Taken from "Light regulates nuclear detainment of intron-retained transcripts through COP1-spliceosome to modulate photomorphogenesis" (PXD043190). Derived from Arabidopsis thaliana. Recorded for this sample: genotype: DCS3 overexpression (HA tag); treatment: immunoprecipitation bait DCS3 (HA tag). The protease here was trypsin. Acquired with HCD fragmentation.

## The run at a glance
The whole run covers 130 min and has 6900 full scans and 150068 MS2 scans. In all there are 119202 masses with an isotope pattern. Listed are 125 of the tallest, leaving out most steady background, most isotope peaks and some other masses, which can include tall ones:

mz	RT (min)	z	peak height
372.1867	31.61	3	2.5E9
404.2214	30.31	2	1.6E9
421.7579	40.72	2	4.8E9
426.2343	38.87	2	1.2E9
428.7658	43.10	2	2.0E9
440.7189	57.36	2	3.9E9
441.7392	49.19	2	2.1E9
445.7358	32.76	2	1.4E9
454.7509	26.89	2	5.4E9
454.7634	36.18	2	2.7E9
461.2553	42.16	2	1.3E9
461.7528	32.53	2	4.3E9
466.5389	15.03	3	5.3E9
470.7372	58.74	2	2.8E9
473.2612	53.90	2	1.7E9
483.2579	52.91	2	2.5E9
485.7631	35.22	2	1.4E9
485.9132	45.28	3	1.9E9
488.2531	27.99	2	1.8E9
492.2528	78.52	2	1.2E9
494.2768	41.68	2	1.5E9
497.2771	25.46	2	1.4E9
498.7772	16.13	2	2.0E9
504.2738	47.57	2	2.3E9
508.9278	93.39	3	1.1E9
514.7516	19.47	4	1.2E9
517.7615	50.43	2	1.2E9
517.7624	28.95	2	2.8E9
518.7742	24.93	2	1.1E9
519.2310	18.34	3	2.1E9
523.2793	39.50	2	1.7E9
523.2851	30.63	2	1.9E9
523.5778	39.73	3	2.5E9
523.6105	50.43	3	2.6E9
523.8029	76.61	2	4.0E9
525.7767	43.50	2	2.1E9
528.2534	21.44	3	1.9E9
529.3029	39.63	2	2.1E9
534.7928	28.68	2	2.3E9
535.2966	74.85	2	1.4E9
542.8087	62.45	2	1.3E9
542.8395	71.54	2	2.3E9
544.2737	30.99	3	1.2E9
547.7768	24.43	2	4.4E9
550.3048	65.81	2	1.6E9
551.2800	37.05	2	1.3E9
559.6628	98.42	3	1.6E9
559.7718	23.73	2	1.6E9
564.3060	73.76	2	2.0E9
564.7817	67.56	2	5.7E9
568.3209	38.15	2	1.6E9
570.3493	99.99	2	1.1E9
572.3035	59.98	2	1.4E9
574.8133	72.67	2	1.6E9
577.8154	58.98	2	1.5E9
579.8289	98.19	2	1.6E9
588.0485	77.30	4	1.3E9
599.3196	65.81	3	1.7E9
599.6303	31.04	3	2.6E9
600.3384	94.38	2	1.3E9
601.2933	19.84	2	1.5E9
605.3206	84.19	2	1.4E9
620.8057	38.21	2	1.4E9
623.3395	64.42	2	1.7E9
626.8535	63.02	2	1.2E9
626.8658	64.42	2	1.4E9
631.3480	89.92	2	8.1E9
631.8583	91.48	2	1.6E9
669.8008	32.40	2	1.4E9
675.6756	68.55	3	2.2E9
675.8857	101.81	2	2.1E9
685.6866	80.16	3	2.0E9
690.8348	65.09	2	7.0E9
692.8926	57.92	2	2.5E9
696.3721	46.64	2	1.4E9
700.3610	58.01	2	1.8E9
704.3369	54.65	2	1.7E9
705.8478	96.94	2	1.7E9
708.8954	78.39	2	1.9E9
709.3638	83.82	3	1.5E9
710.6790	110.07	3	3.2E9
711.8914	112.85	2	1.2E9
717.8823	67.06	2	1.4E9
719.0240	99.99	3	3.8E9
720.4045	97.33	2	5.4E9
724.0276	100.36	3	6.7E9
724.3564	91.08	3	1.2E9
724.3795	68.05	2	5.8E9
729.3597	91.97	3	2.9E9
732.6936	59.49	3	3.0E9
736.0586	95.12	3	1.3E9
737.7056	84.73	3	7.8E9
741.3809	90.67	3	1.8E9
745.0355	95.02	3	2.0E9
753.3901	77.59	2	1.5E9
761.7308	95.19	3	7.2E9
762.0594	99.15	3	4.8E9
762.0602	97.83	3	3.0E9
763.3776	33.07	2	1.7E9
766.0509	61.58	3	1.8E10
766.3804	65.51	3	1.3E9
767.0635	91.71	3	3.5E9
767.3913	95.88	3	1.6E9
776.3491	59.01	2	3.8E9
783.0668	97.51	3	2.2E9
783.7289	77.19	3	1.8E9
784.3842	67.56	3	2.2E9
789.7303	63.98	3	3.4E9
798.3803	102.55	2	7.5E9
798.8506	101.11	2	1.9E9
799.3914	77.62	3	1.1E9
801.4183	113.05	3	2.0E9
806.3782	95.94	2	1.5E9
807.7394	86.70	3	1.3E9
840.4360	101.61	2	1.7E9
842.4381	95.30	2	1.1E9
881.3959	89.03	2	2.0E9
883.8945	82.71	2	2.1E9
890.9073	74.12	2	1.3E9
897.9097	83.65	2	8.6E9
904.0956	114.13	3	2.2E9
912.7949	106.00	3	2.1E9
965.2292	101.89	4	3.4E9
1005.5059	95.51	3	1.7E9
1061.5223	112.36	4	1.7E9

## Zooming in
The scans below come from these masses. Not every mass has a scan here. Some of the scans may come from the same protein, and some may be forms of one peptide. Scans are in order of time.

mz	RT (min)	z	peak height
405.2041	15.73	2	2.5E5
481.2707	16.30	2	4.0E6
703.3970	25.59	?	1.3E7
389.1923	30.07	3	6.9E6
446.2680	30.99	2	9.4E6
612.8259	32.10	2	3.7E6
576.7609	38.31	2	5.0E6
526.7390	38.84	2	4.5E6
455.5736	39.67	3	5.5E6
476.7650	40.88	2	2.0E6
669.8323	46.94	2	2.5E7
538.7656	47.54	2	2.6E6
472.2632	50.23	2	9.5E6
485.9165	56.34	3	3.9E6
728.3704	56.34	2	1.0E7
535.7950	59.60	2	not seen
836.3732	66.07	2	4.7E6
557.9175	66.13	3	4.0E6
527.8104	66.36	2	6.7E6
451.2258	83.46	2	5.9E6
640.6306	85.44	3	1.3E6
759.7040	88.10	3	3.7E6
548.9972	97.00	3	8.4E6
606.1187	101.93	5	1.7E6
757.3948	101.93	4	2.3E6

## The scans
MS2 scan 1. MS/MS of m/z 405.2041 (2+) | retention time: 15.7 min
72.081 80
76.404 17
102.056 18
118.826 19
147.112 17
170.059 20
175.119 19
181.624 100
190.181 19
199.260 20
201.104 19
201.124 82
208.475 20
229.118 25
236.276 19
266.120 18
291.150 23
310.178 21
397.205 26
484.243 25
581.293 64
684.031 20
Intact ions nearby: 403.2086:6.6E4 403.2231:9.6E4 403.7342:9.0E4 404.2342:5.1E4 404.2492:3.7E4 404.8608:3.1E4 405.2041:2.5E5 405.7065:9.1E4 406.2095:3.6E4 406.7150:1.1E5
Fragment annotation:
a2 201.12
imm. V 72.08
y5 581.29
y3 397.21
y4 484.24
b2 229.12
y5(2+) 291.15
y2 310.18
imm. E 102.06
y1 147.11
Candidate sequences:
1. VEPSSYK, 0.90

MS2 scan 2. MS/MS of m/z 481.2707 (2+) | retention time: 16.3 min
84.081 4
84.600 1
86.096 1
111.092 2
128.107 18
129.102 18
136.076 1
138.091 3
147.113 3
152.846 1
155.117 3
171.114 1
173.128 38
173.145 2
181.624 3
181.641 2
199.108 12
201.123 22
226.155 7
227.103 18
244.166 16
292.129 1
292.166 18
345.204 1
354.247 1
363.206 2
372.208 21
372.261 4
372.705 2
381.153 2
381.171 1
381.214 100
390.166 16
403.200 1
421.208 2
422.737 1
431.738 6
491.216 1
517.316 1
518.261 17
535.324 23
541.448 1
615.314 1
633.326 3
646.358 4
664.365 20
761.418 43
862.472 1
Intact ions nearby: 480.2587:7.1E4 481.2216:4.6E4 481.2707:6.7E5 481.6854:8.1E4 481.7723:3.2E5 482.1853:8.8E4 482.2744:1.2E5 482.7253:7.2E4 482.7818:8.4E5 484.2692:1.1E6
Fragment annotation:
y6(2+) 381.21
y6 761.42
a2 173.13
y4 535.32
b2 201.12
y6-H2O(2+) 372.21
y5 664.37
internal-PE 227.10
y1-H2O 129.10
internal-YK 292.17
internal-PEYK 518.26
y2 244.17
internal-PEY 390.17
internal-TP 199.11
y2-H2O 226.16
y7(2+) 431.74
y5-H2O 646.36
imm. K-NH3 84.08
y3 372.26
y1 147.11
internal-EYK 421.21
y4-H2O 517.32
internal-PEYKP 615.31
internal-EYK-H2O 403.20
y7 862.47
imm. Y 136.08
internal-TPEY 491.22
internal-TP-CO 171.11
Candidate sequences:
1. VTPEYKPK, 0.99

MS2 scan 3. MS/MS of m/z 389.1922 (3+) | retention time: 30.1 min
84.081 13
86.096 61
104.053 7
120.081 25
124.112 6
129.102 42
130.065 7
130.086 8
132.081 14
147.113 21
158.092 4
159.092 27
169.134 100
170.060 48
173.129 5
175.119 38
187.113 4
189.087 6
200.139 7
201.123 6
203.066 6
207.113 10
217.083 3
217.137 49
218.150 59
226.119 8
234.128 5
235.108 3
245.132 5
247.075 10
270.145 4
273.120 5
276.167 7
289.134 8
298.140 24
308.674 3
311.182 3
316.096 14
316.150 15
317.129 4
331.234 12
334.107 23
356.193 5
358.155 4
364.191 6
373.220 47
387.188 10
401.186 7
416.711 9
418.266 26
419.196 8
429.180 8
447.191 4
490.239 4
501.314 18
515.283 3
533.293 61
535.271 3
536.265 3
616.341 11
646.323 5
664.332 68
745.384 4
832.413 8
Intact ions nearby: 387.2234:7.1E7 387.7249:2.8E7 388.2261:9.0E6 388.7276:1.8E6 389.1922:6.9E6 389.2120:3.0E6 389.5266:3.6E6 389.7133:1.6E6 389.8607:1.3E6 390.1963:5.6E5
Fragment annotation:
y3 373.22
y1 175.12
imm. W 159.09
imm. F 120.08
y4 501.31
imm. K-NH3 84.08
y5 616.34
y7(2+) 416.71
y7 832.41
y2 276.17
y6-H2O(2+) 364.19
y3-NH3 356.19
y3(2+) 187.11
y6 745.38
y1-NH3 158.09
y5(2+) 308.67
Candidate sequences:
1. WFSEDKPTR, 0.99

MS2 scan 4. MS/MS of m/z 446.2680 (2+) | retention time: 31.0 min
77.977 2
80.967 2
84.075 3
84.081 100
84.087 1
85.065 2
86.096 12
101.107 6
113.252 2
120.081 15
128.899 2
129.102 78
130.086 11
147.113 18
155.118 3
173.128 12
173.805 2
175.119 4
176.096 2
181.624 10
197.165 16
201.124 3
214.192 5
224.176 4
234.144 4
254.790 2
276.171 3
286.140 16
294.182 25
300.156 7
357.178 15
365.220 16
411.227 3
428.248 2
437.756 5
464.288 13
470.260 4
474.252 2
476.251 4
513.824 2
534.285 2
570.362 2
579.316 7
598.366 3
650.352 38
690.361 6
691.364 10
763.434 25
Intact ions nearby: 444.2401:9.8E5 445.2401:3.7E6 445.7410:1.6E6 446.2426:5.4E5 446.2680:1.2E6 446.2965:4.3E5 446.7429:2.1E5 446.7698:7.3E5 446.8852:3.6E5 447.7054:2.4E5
Fragment annotation:
imm. K-NH3 84.08
y1-H2O 129.10
y6 650.35
y2 294.18
y7 763.43
y1 147.11
internal-ADV 286.14
y3 365.22
internal-ADVA 357.18
imm. F 120.08
y4 464.29
imm. L/I 86.10
y1-NH3 130.09
internal-IAD 300.16
y5 579.32
a1 101.11
precursor-NH3(2+) 437.76
a2 214.19
b2-H2O 224.18
y2-H2O 276.17
b4-NH3 411.23
b6 598.37
b4 428.25
a6 570.36
Candidate sequences:
1. KIADVAFK, 0.99

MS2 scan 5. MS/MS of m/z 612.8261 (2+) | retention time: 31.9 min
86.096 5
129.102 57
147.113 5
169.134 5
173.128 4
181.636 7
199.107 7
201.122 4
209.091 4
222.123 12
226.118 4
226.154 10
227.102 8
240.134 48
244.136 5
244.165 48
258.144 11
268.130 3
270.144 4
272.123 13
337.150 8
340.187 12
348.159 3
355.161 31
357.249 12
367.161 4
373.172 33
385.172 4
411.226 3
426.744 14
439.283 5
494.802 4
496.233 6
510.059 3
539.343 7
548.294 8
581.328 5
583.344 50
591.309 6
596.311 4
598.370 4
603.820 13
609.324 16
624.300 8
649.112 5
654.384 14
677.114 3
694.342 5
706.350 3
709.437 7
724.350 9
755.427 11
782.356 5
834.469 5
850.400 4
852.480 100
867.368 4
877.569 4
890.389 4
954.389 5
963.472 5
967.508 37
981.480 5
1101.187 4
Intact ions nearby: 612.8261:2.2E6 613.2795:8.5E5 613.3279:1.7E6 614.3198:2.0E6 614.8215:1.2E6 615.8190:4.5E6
Fragment annotation:
y8 852.48
y1-H2O 129.10
y5 583.34
b2-H2O 240.13
y2 244.17
y9 967.51
b3 373.17
b3-H2O 355.16
internal-PTAPEL 609.32
y8(2+) 426.74
y6 654.38
precursor-H2O(2+) 603.82
y3 357.25
internal-PEL 340.19
y7 755.43
b2 258.14
y2-H2O 226.15
b6-H2O 624.30
internal-PE 227.10
internal-PT 199.11
b9 981.48
y1 147.11
b9-H2O 963.47
imm. L/I 86.10
y8-H2O 834.47
internal-PE-H2O 209.09
internal-DPTA 385.17
b8-H2O 850.40
internal-PTA 270.14
internal-APEL 411.23
Candidate sequences:
1. EKDPTAPELPK, 0.99

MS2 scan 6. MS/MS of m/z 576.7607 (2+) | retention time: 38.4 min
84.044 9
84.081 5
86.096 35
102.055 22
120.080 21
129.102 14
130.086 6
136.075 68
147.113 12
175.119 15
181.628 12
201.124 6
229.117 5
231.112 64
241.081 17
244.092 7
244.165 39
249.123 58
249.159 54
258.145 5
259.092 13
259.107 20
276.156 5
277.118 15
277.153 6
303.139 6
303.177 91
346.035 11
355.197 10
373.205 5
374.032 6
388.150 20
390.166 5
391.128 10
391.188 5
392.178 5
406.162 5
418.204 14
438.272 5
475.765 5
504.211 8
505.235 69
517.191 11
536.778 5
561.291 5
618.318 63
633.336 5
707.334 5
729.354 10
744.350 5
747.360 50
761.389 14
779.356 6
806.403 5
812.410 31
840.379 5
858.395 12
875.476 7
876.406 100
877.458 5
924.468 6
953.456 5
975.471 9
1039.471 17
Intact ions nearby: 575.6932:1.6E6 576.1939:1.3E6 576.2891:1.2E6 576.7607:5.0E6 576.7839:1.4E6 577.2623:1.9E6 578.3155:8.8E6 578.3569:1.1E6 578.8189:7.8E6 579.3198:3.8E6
Fragment annotation:
y7 876.41
y2 303.18
y4 505.24
y5 618.32
a2 249.12
y6 747.36
imm. L/I 86.10
a1 102.06
imm. F 120.08
b3-H2O 388.15
b2-H2O 259.11
internal-EE-H2O 241.08
b2 277.12
y1 175.12
y3 418.20
internal-EE 259.09
y7-H2O 858.40
b4-H2O 517.19
y6-H2O 729.35
imm. E-H2O 84.04
internal-DQ 244.09
internal-LS 201.12
b3 406.16
Candidate sequences:
1. EFEELSDQR, 0.99

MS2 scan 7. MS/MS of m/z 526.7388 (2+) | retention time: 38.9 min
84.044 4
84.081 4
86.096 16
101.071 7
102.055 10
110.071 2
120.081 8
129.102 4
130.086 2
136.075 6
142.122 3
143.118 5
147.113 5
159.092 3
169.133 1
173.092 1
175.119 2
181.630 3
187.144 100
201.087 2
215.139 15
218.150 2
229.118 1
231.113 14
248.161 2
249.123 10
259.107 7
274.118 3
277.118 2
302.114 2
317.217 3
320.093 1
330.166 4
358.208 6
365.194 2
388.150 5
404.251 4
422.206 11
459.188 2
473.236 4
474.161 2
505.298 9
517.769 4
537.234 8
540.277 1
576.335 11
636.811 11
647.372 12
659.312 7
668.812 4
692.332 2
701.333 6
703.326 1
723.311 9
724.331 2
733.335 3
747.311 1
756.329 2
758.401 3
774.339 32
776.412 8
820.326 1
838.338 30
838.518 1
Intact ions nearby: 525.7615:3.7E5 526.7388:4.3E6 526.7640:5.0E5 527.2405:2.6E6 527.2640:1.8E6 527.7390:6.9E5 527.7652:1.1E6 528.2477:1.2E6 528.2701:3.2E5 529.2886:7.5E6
Fragment annotation:
a2 187.14
y7-CH4SO 774.34
y7 838.34
imm. L/I 86.10
b2 215.14
y4 422.21
y6 723.31
y5 537.23
y6-CH4SO 659.31
y4-CH4SO 358.21
y1 147.11
y5-CH4SO 473.24
b3 330.17
y1-H2O 129.10
imm. K-NH3 84.08
internal-DW-CO 274.12
imm. W 159.09
y2 218.15
internal-DW 302.11
y1-NH3 130.09
internal-DWDG 474.16
internal-ID 229.12
y7-H2O 820.33
internal-DGM[Oxidation] 320.09
Candidate sequences:
1. TIDWDGM[Oxidation]AK, 0.99
Looks chimeric with: EFEAATSGLK, charge 2, m/z 526.77; its peaks: b2 277.12, y3 317.22, y4 404.25, y5 505.30, y6 576.34, y7 647.37, y8 776.41

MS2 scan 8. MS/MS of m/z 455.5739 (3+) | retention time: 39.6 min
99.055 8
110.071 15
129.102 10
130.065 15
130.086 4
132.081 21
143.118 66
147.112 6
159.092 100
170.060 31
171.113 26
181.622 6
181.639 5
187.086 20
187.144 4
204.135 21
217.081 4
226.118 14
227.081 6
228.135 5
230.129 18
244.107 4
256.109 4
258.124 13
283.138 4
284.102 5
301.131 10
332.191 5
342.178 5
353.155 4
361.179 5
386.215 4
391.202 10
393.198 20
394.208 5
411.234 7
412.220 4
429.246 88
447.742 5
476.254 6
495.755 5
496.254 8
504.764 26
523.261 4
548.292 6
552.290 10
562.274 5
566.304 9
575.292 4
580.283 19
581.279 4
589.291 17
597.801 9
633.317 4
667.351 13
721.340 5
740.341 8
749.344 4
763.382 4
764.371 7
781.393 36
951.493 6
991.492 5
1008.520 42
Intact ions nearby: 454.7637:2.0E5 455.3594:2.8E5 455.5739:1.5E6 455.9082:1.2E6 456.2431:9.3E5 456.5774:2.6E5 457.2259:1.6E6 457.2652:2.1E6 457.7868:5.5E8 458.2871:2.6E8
Fragment annotation:
imm. W 159.09
y4 429.25
a2 143.12
y10 1008.52
y7 781.39
y10(2+) 504.76
b2 171.11
y2 204.14
internal-AW-CO 230.13
y11-NH3(2+) 589.29
imm. H 110.07
internal-PQ 226.12
y6 667.35
internal-AW 258.12
internal-WGG 301.13
y1-H2O 129.10
y7(2+) 391.20
y11(2+) 597.80
y5 566.30
y10-NH3(2+) 496.25
y7-NH3 764.37
y4-H2O 411.23
y9 951.49
y9(2+) 476.25
y1 147.11
y10-NH3 991.49
y8(2+) 447.74
internal-GGIN 342.18
y10-H2O(2+) 495.76
internal-IN 228.14
y3 332.19
internal-NTH 353.16
internal-PQG 283.14
y4-NH3 412.22
y7-H2O 763.38
internal-WG 244.11
y1-NH3 130.09
y12(2+) 633.32
Candidate sequences:
1. VAWGGINTHPQGK, 0.99

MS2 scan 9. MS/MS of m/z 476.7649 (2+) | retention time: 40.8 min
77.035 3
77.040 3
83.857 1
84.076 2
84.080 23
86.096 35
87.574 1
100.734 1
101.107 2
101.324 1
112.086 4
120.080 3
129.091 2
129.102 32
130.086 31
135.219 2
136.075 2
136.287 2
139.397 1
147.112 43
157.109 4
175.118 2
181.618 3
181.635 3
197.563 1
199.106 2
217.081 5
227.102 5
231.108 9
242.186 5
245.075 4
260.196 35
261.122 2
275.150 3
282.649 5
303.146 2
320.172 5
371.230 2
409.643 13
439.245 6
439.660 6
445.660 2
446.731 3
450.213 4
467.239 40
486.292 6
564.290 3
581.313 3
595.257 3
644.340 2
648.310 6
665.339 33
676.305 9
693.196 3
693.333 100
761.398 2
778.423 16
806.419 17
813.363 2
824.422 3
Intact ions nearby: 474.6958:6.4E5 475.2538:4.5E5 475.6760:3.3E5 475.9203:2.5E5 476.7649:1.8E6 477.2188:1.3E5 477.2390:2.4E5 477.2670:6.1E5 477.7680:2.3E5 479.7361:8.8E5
Fragment annotation:
b5 693.33
y1 147.11
b3 467.24
imm. L/I 86.10
y2 260.20
a5 665.34
y1-H2O 129.10
y1-NH3 130.09
imm. K-NH3 84.08
b6 806.42
a6 778.42
b5-NH3 676.31
a3 439.25
y4 486.29
internal-PE 227.10
y2-H2O 242.19
b2 320.17
b4(2+) 282.65
b3-NH3 450.21
imm. R-NH3 112.09
imm. F 120.08
b4 564.29
imm. Y 136.08
y3-H2O 371.23
imm. K 101.11
b2-NH3 303.15
internal-PE-CO 199.11
Candidate sequences:
1. RYFPELK, 0.80

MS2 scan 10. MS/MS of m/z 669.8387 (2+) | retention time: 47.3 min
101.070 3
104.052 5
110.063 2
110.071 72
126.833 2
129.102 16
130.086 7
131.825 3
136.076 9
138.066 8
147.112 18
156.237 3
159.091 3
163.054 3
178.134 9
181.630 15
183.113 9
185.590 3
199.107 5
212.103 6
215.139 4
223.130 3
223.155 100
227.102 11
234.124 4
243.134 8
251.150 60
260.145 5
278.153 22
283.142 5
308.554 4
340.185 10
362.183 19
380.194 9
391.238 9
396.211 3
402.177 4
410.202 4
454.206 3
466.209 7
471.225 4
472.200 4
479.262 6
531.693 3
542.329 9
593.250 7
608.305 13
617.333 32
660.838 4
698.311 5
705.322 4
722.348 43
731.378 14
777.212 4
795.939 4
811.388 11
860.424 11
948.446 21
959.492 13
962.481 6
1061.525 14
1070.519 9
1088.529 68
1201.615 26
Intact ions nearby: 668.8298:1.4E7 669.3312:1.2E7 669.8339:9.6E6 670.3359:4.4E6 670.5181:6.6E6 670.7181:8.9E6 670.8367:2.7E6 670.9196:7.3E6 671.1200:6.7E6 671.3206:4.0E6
Fragment annotation:
a2 223.16
imm. H 110.07
y9 1088.53
b2 251.15
b6 722.35
y5 617.33
y10 1201.62
y2 278.15
b8 948.45
b3-H2O 362.18
y1 147.11
y1-H2O 129.10
y6 731.38
b9 1061.53
b5 608.31
y8 959.49
y7 860.42
internal-PE 227.10
internal-PEL 340.19
y9-H2O 1070.52
b3 380.19
y3 391.24
internal-IE 243.13
y1-NH3 130.09
b8-NH3(2+) 466.21
b4 479.26
internal-NP 212.10
y2-H2O 260.15
imm. M 104.05
internal-PE-CO 199.11
precursor-H2O(2+) 660.84
b6-NH3 705.32
b7(2+) 410.20
internal-PELM 471.23
internal-IE-CO 215.14
Candidate sequences:
1. HIEVENPELMK, 0.99

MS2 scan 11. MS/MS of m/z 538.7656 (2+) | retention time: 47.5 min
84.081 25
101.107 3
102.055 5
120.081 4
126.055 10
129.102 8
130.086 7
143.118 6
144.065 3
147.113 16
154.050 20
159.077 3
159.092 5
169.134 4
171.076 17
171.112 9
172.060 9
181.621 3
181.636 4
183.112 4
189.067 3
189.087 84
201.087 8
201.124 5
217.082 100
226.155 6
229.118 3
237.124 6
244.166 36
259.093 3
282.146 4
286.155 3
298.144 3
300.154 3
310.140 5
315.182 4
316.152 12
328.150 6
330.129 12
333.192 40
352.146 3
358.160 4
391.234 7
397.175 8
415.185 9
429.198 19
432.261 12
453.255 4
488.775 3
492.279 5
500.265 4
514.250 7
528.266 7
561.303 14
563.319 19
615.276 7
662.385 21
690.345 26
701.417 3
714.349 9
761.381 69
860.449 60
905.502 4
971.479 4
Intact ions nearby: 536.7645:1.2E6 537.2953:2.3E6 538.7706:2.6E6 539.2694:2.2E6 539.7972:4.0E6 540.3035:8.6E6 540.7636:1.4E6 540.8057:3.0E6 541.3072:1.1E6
Fragment annotation:
b2 217.08
a2 189.09
y6 761.38
y7 860.45
y2 333.19
y5 690.35
imm. K-NH3 84.08
internal-EVAE 429.20
y1 147.11
y4 561.30
b3 316.15
internal-AEE 330.13
y3 432.26
internal-VA 171.11
y1-H2O 129.10
internal-AE 201.09
y1-NH3 130.09
internal-VA-CO 143.12
imm. W 159.09
internal-EV-CO 201.12
imm. E 102.06
y2-H2O 315.18
internal-EVA-H2O 282.15
internal-EEV 358.16
y8-H2O 971.48
internal-EE 259.09
imm. K 101.11
internal-VW 286.16
internal-EVA 300.15
internal-EV 229.12
Candidate sequences:
1. SEVAEEVWK, 0.99

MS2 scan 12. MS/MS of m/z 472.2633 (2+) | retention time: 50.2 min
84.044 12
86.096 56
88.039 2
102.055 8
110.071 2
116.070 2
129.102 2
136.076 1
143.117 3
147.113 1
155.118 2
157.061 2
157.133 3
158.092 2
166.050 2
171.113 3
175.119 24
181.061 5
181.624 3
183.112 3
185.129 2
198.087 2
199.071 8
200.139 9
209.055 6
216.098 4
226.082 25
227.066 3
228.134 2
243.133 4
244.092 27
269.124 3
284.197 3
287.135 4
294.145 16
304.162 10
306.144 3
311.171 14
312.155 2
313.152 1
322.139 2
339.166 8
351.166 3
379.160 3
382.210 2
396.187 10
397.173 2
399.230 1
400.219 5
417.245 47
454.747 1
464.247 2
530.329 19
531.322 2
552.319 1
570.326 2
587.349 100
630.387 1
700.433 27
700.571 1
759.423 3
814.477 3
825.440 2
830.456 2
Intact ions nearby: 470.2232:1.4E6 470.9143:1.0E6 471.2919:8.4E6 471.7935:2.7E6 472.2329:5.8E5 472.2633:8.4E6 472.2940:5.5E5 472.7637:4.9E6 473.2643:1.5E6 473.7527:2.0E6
Fragment annotation:
y5 587.35
imm. L/I 86.10
y3 417.25
y6 700.43
b2 244.09
b2-H2O 226.08
y1 175.12
y4 530.33
imm. E-H2O 84.04
y2 304.16
b4-H2O 396.19
internal-NI-CO 200.14
b3-H2O 339.17
a1 102.06
y3-NH3 400.22
y2-NH3 287.14
a2 216.10
internal-LE 243.13
internal-IG-CO 143.12
b2-NH3 227.07
internal-IGI 284.20
internal-IG 171.11
y7 814.48
b4-NH3 397.17
internal-NI 228.13
y5-NH3 570.33
y1-NH3 158.09
Candidate sequences:
1. ENIGILER, 0.99

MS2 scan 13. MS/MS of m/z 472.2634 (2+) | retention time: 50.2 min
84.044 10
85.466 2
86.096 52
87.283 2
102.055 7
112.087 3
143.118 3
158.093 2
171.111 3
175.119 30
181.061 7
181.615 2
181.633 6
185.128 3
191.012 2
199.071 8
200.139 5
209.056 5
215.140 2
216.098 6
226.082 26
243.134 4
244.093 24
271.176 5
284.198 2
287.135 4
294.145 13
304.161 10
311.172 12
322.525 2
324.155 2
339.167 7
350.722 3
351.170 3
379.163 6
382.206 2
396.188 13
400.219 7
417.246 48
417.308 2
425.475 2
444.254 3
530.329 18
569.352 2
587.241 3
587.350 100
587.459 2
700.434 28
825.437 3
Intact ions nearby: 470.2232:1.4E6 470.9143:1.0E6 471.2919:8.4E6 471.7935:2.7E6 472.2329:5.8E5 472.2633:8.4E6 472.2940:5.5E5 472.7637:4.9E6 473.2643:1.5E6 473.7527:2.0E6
Same precursor as scan 12 and at about the same time. Recurring here: that scan's b2, y1, y2, y3, y4, y5 and y6.
Fragment annotation:
y5 587.35
imm. L/I 86.10
y3 417.25
y1 175.12
y6 700.43
b2-H2O 226.08
b2 244.09
y4 530.33
b4-H2O 396.19
imm. E-H2O 84.04
y2 304.16
a1 102.06
b3-H2O 339.17
y3-NH3 400.22
a2 216.10
internal-LE 243.13
y2-NH3 287.14
imm. R-NH3 112.09
internal-IG-CO 143.12
internal-IG 171.11
y6(2+) 350.72
internal-LE-CO 215.14
y1-NH3 158.09
internal-IGI 284.20
Candidate sequences:
1. ENIGILER, 0.99

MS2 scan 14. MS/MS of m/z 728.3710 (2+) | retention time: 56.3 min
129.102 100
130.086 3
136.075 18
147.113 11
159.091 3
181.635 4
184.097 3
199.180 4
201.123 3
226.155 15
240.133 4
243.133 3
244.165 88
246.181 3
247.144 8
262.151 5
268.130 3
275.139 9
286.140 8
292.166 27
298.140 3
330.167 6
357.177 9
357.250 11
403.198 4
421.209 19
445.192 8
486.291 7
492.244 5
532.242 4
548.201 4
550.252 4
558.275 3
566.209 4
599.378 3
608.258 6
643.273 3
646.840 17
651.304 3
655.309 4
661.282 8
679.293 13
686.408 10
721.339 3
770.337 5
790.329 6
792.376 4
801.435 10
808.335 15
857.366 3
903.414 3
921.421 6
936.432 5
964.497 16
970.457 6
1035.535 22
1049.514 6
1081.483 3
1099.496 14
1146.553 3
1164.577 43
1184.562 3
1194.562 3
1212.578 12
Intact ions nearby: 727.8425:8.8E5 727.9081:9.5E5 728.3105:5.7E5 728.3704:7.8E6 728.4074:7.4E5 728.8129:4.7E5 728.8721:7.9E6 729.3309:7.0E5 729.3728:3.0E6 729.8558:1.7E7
Fragment annotation:
y1-H2O 129.10
y2 244.17
y10 1164.58
b2 292.17
y9 1035.54
b3 421.21
imm. Y 136.08
y11(2+) 646.84
y8 964.50
y2-H2O 226.16
b9 1099.50
b10 1212.58
y3 357.25
y1 147.11
y7 801.44
y6 686.41
b2-NH3 275.14
internal-DSIE 445.19
y4 486.29
internal-SIE 330.17
b8 970.46
b6 770.34
b4 492.24
b9(2+) 550.25
b3-H2O 403.20
b5 655.31
b9-H2O 1081.48
y1-NH3 130.09
b7 857.37
b10-H2O 1194.56
internal-SI 201.12
internal-IE 243.13
y5 599.38
Candidate sequences:
1. YKEAYDSIEIPK, 0.99

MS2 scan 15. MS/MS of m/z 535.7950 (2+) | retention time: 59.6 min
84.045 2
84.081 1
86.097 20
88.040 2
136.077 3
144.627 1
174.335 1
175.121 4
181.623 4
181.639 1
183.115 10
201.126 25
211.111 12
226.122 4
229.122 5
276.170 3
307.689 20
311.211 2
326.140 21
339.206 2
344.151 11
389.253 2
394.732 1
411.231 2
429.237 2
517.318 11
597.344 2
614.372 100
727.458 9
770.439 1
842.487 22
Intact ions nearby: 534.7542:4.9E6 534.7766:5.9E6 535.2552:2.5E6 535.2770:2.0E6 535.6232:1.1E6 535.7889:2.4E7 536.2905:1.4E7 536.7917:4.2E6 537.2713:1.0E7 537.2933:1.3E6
Fragment annotation:
y6 614.37
a2 201.13
y8 842.49
b3-H2O 326.14
imm. L/I 86.10
y6(2+) 307.69
b2-H2O 211.11
b3 344.15
y5 517.32
y7 727.46
b2 229.12
internal-PGA 226.12
y1 175.12
y2 276.17
y6-NH3 597.34
imm. D 88.04
imm. E-H2O 84.05
internal-LPGA 339.21
y3 389.25
Candidate sequences:
1. EVDLPGAITR, 0.99

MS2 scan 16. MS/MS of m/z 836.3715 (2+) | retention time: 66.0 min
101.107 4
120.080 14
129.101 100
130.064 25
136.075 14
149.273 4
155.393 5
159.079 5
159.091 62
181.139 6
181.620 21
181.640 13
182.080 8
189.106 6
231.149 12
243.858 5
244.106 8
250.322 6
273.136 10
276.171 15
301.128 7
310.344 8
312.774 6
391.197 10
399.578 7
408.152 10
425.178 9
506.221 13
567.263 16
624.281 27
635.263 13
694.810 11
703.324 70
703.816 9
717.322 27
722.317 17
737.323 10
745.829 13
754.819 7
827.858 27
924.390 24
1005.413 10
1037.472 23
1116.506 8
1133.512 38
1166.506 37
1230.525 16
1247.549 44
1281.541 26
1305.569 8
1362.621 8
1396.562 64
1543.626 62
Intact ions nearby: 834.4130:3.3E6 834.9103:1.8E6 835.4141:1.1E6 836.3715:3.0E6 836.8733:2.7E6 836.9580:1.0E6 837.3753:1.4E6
Fragment annotation:
y11 1396.56
y12 1543.63
imm. W 159.09
b10 1247.55
b9 1133.51
y9 1166.51
b11(2+) 717.32
b10(2+) 624.28
precursor-NH3(2+) 827.86
y10 1281.54
y7 924.39
y8 1037.47
b10-NH3 1230.53
b9(2+) 567.26
b2 276.17
imm. F 120.08
imm. Y 136.08
b12(2+) 745.83
b5 635.26
b4 506.22
b12-NH3(2+) 737.32
b3 391.20
y3 425.18
y1 182.08
internal-WG 244.11
internal-NW 301.13
a1 101.11
Candidate sequences:
1. KFDDEIRNDNWGY, 0.99

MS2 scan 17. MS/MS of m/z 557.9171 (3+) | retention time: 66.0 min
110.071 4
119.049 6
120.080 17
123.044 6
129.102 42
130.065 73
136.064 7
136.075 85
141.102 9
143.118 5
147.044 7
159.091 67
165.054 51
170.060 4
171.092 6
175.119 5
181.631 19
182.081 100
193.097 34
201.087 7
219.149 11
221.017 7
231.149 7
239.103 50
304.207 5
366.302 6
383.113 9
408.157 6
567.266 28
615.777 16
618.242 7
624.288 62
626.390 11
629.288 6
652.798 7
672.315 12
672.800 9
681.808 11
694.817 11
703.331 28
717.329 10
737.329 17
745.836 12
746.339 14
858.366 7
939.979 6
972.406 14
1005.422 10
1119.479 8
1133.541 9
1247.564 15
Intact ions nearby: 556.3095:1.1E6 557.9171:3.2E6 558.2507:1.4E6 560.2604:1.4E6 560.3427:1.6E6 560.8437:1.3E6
The same neutral mass as scan 16, in a different charge state and at about the same time. The peaks in common include that scan's b9(2+), b10, b10(2+), b11(2+), b12(2+) and y1.
Fragment annotation:
y1 182.08
imm. Y 136.08
imm. W 159.09
b10(2+) 624.29
y2 239.10
b9(2+) 567.27
b12-NH3(2+) 737.33
imm. F 120.08
b10-NH3(2+) 615.78
b10 1247.56
b12(2+) 13C 746.34
b12(2+) 745.84
b11(2+) 717.33
b5-NH3 618.24
Candidate sequences:
1. KFDDEIRNDNWGY, 0.90

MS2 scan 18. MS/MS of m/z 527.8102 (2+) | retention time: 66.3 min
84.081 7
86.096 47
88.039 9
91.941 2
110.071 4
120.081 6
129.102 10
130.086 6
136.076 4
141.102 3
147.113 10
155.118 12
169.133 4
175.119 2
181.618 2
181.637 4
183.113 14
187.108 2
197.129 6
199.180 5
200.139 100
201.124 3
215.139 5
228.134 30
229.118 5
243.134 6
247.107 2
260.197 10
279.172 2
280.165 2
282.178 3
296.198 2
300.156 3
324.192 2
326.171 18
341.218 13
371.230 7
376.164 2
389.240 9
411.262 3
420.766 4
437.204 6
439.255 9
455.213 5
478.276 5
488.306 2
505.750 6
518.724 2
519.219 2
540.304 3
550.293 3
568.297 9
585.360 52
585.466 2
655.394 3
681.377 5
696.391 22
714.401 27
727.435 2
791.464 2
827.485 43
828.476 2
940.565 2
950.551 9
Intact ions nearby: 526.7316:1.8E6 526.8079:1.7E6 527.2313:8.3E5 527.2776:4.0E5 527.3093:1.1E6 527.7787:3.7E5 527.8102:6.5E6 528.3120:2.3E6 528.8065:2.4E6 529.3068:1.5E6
Fragment annotation:
a2 200.14
y5 585.36
imm. L/I 86.10
y7 827.49
b2 228.13
y6 714.40
y6-H2O 696.39
internal-EPV 326.17
b3 341.22
y1-H2O 129.10
y2 260.20
y1 147.11
y3 389.24
internal-IEPV 439.26
imm. K-NH3 84.08
y3-H2O 371.23
internal-IE 243.13
internal-PV 197.13
y1-NH3 130.09
internal-VE 229.12
internal-IE-CO 215.14
internal-EPVE 455.21
internal-PV-CO 169.13
internal-VE-CO 201.12
y4 488.31
b3-NH3 324.19
y8 940.57
Candidate sequences:
1. NLIEPVEIK, 0.99

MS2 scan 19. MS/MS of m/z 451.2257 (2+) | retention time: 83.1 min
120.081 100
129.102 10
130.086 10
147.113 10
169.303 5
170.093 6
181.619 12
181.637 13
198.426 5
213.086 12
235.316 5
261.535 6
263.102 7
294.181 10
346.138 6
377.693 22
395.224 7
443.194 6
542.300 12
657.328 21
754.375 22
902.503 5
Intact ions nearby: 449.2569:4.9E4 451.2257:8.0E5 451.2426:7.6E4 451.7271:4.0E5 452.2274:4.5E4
Fragment annotation:
imm. F 120.08
y6(2+) 377.69
y6 754.38
y5 657.33
y4 542.30
internal-PD 213.09
y1-NH3 130.09
y2 294.18
y1-H2O 129.10
y1 147.11
internal-DF 263.10
y3 395.22
Candidate sequences:
1. FPDFTFK, 0.99

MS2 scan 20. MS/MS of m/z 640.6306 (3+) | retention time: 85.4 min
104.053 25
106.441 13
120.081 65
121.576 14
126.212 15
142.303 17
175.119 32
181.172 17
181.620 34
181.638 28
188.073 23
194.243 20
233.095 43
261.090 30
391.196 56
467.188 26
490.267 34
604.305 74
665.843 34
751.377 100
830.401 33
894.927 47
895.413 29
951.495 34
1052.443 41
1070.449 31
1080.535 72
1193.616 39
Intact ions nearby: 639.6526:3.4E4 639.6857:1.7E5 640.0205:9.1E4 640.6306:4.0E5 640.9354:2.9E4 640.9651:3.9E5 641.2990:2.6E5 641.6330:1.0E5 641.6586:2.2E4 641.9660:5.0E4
Fragment annotation:
y6 751.38
y5 604.31
y9 1080.54
imm. F 120.08
y3 391.20
y15(2+) 894.93
a2 233.10
b9-H2O 1052.44
y10 1193.62
y11(2+) 665.84
y4 490.27
y8 951.50
y14(2+) 830.40
y1 175.12
b9 1070.45
b2 261.09
internal-DVDH 467.19
imm. M 104.05
Candidate sequences:
1. MEDVDHIETVFNVSER, 0.99

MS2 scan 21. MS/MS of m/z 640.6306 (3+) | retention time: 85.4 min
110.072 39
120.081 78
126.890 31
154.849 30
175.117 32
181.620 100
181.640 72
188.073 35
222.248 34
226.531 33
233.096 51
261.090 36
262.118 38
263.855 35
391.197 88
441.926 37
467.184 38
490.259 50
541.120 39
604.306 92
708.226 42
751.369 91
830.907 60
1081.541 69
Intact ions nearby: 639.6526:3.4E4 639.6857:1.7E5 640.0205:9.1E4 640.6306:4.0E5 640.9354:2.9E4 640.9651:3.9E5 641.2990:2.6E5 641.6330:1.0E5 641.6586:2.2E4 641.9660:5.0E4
The same precursor as scan 20 and at about the same time. The peaks in common include that scan's b2, y1, y3, y4, y5 and y6.
Fragment annotation:
y5 604.31
y6 751.37
y3 391.20
imm. F 120.08
a2 233.10
y4 490.26
imm. H 110.07
internal-FN 262.12
internal-DVDH 467.18
b2 261.09
y1 175.12
Candidate sequences:
1. MEDVDHIETVFNVSER, 0.90

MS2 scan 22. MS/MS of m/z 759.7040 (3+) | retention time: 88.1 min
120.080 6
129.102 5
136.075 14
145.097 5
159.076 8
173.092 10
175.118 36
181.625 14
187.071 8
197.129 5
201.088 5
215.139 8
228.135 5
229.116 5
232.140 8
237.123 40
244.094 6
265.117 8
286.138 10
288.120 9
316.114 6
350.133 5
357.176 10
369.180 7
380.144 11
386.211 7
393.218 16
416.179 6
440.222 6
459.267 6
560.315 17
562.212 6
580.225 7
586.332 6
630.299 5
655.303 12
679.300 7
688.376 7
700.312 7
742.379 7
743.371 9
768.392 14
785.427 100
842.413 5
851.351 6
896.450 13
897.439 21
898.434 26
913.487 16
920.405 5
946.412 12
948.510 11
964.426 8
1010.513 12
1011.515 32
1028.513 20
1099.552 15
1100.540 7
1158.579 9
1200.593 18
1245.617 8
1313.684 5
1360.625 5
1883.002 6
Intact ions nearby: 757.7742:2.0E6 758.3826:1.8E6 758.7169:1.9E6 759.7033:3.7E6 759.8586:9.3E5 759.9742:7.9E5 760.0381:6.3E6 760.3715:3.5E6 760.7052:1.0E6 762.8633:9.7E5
Fragment annotation:
y7 785.43
a2 237.12
y1 175.12
y9 1028.51
y11 1200.59
y5 560.32
y8 913.49
y7(2+) 393.22
y10 1099.55
imm. Y 136.08
y7-NH3 768.39
y8-NH3 896.45
y9-H2O 1010.51
b9-H2O 946.41
b3 380.14
internal-DGL 286.14
internal-TA 173.09
internal-TAD 288.12
internal-DA 187.07
y2 232.14
b2 265.12
internal-IT 215.14
b9 964.43
internal-DA-CO 159.08
y6 688.38
b6 679.30
b5 580.23
b8 851.35
internal-DAE 316.11
internal-TADQ 416.18
internal-DQ 244.09
b5-H2O 562.21
y4 459.27
internal-AE 201.09
y12 1313.68
internal-IT-H2O 197.13
internal-YDA 350.13
internal-TA-CO 145.10
internal-EV 229.12
internal-NL 228.14
Candidate sequences:
1. TYDAEVDGLITADQPQTNLGR, 0.99

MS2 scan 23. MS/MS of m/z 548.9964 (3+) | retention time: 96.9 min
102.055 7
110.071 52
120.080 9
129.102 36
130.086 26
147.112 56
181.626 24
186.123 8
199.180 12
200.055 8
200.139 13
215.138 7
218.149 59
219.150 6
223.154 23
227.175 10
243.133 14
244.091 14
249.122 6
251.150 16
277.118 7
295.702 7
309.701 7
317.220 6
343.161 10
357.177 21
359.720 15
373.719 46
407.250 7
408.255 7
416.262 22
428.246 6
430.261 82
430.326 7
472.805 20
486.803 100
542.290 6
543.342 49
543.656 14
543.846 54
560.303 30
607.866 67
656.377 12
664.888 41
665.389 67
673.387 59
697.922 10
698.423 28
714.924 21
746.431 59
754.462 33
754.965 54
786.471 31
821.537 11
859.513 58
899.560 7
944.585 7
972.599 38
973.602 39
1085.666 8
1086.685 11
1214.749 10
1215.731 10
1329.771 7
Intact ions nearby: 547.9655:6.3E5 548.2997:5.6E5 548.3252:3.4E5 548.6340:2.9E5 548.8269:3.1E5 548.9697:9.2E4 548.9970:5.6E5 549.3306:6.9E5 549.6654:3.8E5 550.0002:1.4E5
Fragment annotation:
b8(2+) 486.80
b7(2+) 430.26
b11(2+) 13C 665.39
b10(2+) 607.87
y2 218.15
b6 746.43
y6 673.39
b7 859.51
y1 147.11
b9(2+) 13C 543.85
y13(2+) 13C 754.97
imm. H 110.07
b9(2+) 543.34
b6(2+) 373.72
b11(2+) 664.89
b8 13C 973.60
b8 972.60
y1-H2O 129.10
y13(2+) 754.46
y7 786.47
y5 560.30
y1-NH3 130.09
a2 223.15
internal-LEN 357.18
b2 251.15
internal-LE 243.13
internal-EN 244.09
y2-H2O 200.14
internal-LL-CO 199.18
b11-NH3(2+) 656.38
internal-ENV 343.16
internal-LL 227.18
y12(2+) 697.92
internal-LE-CO 215.14
y8 899.56
imm. E 102.06
b3 407.25
y2 13C 219.15
y5-H2O 542.29
y3 317.22
Candidate sequences:
1. HIRPLELLLENVAK, 0.99

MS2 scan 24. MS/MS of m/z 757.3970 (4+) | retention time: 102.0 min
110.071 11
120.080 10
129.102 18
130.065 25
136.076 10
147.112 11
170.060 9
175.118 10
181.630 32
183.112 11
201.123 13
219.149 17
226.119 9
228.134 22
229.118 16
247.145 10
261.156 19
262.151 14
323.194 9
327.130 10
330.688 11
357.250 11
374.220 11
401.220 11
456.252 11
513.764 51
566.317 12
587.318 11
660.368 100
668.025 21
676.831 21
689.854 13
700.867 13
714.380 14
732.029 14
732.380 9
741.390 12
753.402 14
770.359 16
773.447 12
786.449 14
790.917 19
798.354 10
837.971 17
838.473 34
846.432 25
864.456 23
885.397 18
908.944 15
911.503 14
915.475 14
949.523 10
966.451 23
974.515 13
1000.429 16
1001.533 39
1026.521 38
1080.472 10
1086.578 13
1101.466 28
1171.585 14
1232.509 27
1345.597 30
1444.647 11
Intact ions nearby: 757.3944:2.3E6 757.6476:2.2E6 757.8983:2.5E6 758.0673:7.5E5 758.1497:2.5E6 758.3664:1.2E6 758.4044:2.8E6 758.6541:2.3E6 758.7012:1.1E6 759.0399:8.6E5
Fragment annotation:
b9(2+) 513.76
b9 1026.52
y14(2+) 13C 838.47
b12(2+) 676.83
y2 261.16
y1-H2O 129.10
y14(2+) 837.97
b8 911.50
y9 1086.58
imm. H 110.07
y1 147.11
b8(2+) 456.25
imm. F 120.08
y8 949.52
Candidate sequences:
1. RKPPTTTEDPNDPQHIIHDFLTIVNK, 0.90

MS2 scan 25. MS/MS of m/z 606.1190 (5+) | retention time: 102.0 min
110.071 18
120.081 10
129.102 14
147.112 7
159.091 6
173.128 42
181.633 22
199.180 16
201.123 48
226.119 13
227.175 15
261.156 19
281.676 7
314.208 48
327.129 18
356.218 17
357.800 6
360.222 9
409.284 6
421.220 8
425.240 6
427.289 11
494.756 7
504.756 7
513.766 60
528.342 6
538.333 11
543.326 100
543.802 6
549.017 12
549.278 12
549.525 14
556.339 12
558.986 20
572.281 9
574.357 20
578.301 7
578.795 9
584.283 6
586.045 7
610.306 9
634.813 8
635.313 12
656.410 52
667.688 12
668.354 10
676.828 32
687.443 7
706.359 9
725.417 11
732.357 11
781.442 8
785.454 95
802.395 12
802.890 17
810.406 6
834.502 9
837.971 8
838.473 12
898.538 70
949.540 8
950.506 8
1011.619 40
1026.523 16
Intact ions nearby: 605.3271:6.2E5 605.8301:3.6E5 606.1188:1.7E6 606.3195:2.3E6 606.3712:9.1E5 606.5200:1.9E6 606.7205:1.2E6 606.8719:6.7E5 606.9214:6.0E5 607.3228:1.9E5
Same neutral mass as scan 24, in a different charge state and at about the same time. Recurring here: scan 24's b9, b9(2+), b12(2+), y1, y2, y8 and y14(2+).
Fragment annotation:
b9(2+) 513.77
internal-TIV 314.21
b12(2+) 676.83
y5 574.36
y14(3+) 558.99
y2 261.16
internal-DPN 327.13
imm. H 110.07
b9 1026.52
y1-H2O 129.10
y5-H2O 556.34
y24(5+) 549.28
y14(2+) 13C 838.47
y17(3+) 667.69
internal-LTIV 427.29
y12(2+) 725.42
imm. F 120.08
b15(3+) 572.28
y3 360.22
b11-H2O(2+) 610.31
y7 834.50
y8 949.54
y14(2+) 837.97
b5-H2O(2+) 281.68
y1 147.11
y6 687.44
b9-H2O(2+) 504.76
y9(2+) 543.80
Candidate sequences:
1. RKPPTTTEDPNDPQHIIHDFLTIVNK, 0.90

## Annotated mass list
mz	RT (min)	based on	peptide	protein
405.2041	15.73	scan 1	VEPSSYK	MFC19.17
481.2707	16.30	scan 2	VTPEYKPK	At3g52300
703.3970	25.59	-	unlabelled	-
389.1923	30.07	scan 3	WFSEDKPTR	MFC19.17
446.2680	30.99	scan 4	KIADVAFK	At3g52300
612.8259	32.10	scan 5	EKDPTAPELPK	MFC19.17
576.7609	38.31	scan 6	EFEELSDQR	MFC19.17
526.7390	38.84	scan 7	TIDWDGM[Oxidation]AK	At3g52300
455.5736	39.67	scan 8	VAWGGINTHPQGK	MFC19.17
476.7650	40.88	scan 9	RYFPELK (uncertain)	MFC19.17, if the peptide is right
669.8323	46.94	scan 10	HIEVENPELMK	MFC19.17
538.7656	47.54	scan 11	SEVAEEVWK	MFC19.17
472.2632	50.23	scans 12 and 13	ENIGILER	MFC19.17
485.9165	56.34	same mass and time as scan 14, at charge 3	YKEAYDSIEIPK	At3g52300
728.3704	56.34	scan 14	YKEAYDSIEIPK	At3g52300
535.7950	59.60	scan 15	EVDLPGAITR	MFC19.17
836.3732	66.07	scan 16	KFDDEIRNDNWGY	At3g52300
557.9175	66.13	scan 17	KFDDEIRNDNWGY	At3g52300
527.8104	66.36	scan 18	NLIEPVEIK	MFC19.17
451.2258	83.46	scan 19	FPDFTFK	MFC19.17
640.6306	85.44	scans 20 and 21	MEDVDHIETVFNVSER	MFC19.17
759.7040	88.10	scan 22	TYDAEVDGLITADQPQTNLGR	MFC19.17
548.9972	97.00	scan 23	HIRPLELLLENVAK	MFC19.17
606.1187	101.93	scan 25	RKPPTTTEDPNDPQHIIHDFLTIVNK	MFC19.17
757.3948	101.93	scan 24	RKPPTTTEDPNDPQHIIHDFLTIVNK	MFC19.17

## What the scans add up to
- Scans 1, 3, 5, 6, 8, 10, 11, 12, 13, 15, 18, 19, 20, 21, 22, 23, 24 and 25: 15 peptides of RNI-like superfamily protein (MFC19.17, Q9FHI6). These scans cover residues 45-70, 74-83, 86-106, 147-169, 255-263, 327-335, 338-344, 399-430, 458-468, 609-621, 636-643 and 651-661 of its 771 residues. Scan 9 may belong here too.
- Scans 2, 4, 7, 14, 16 and 17: 5 peptides of ATP synthase subunit d, mitochondrial (At3g52300, Q9FT52). These scans cover residues 7-14, 18-26, 79-90, 95-102 and 156-168 of its 168 residues.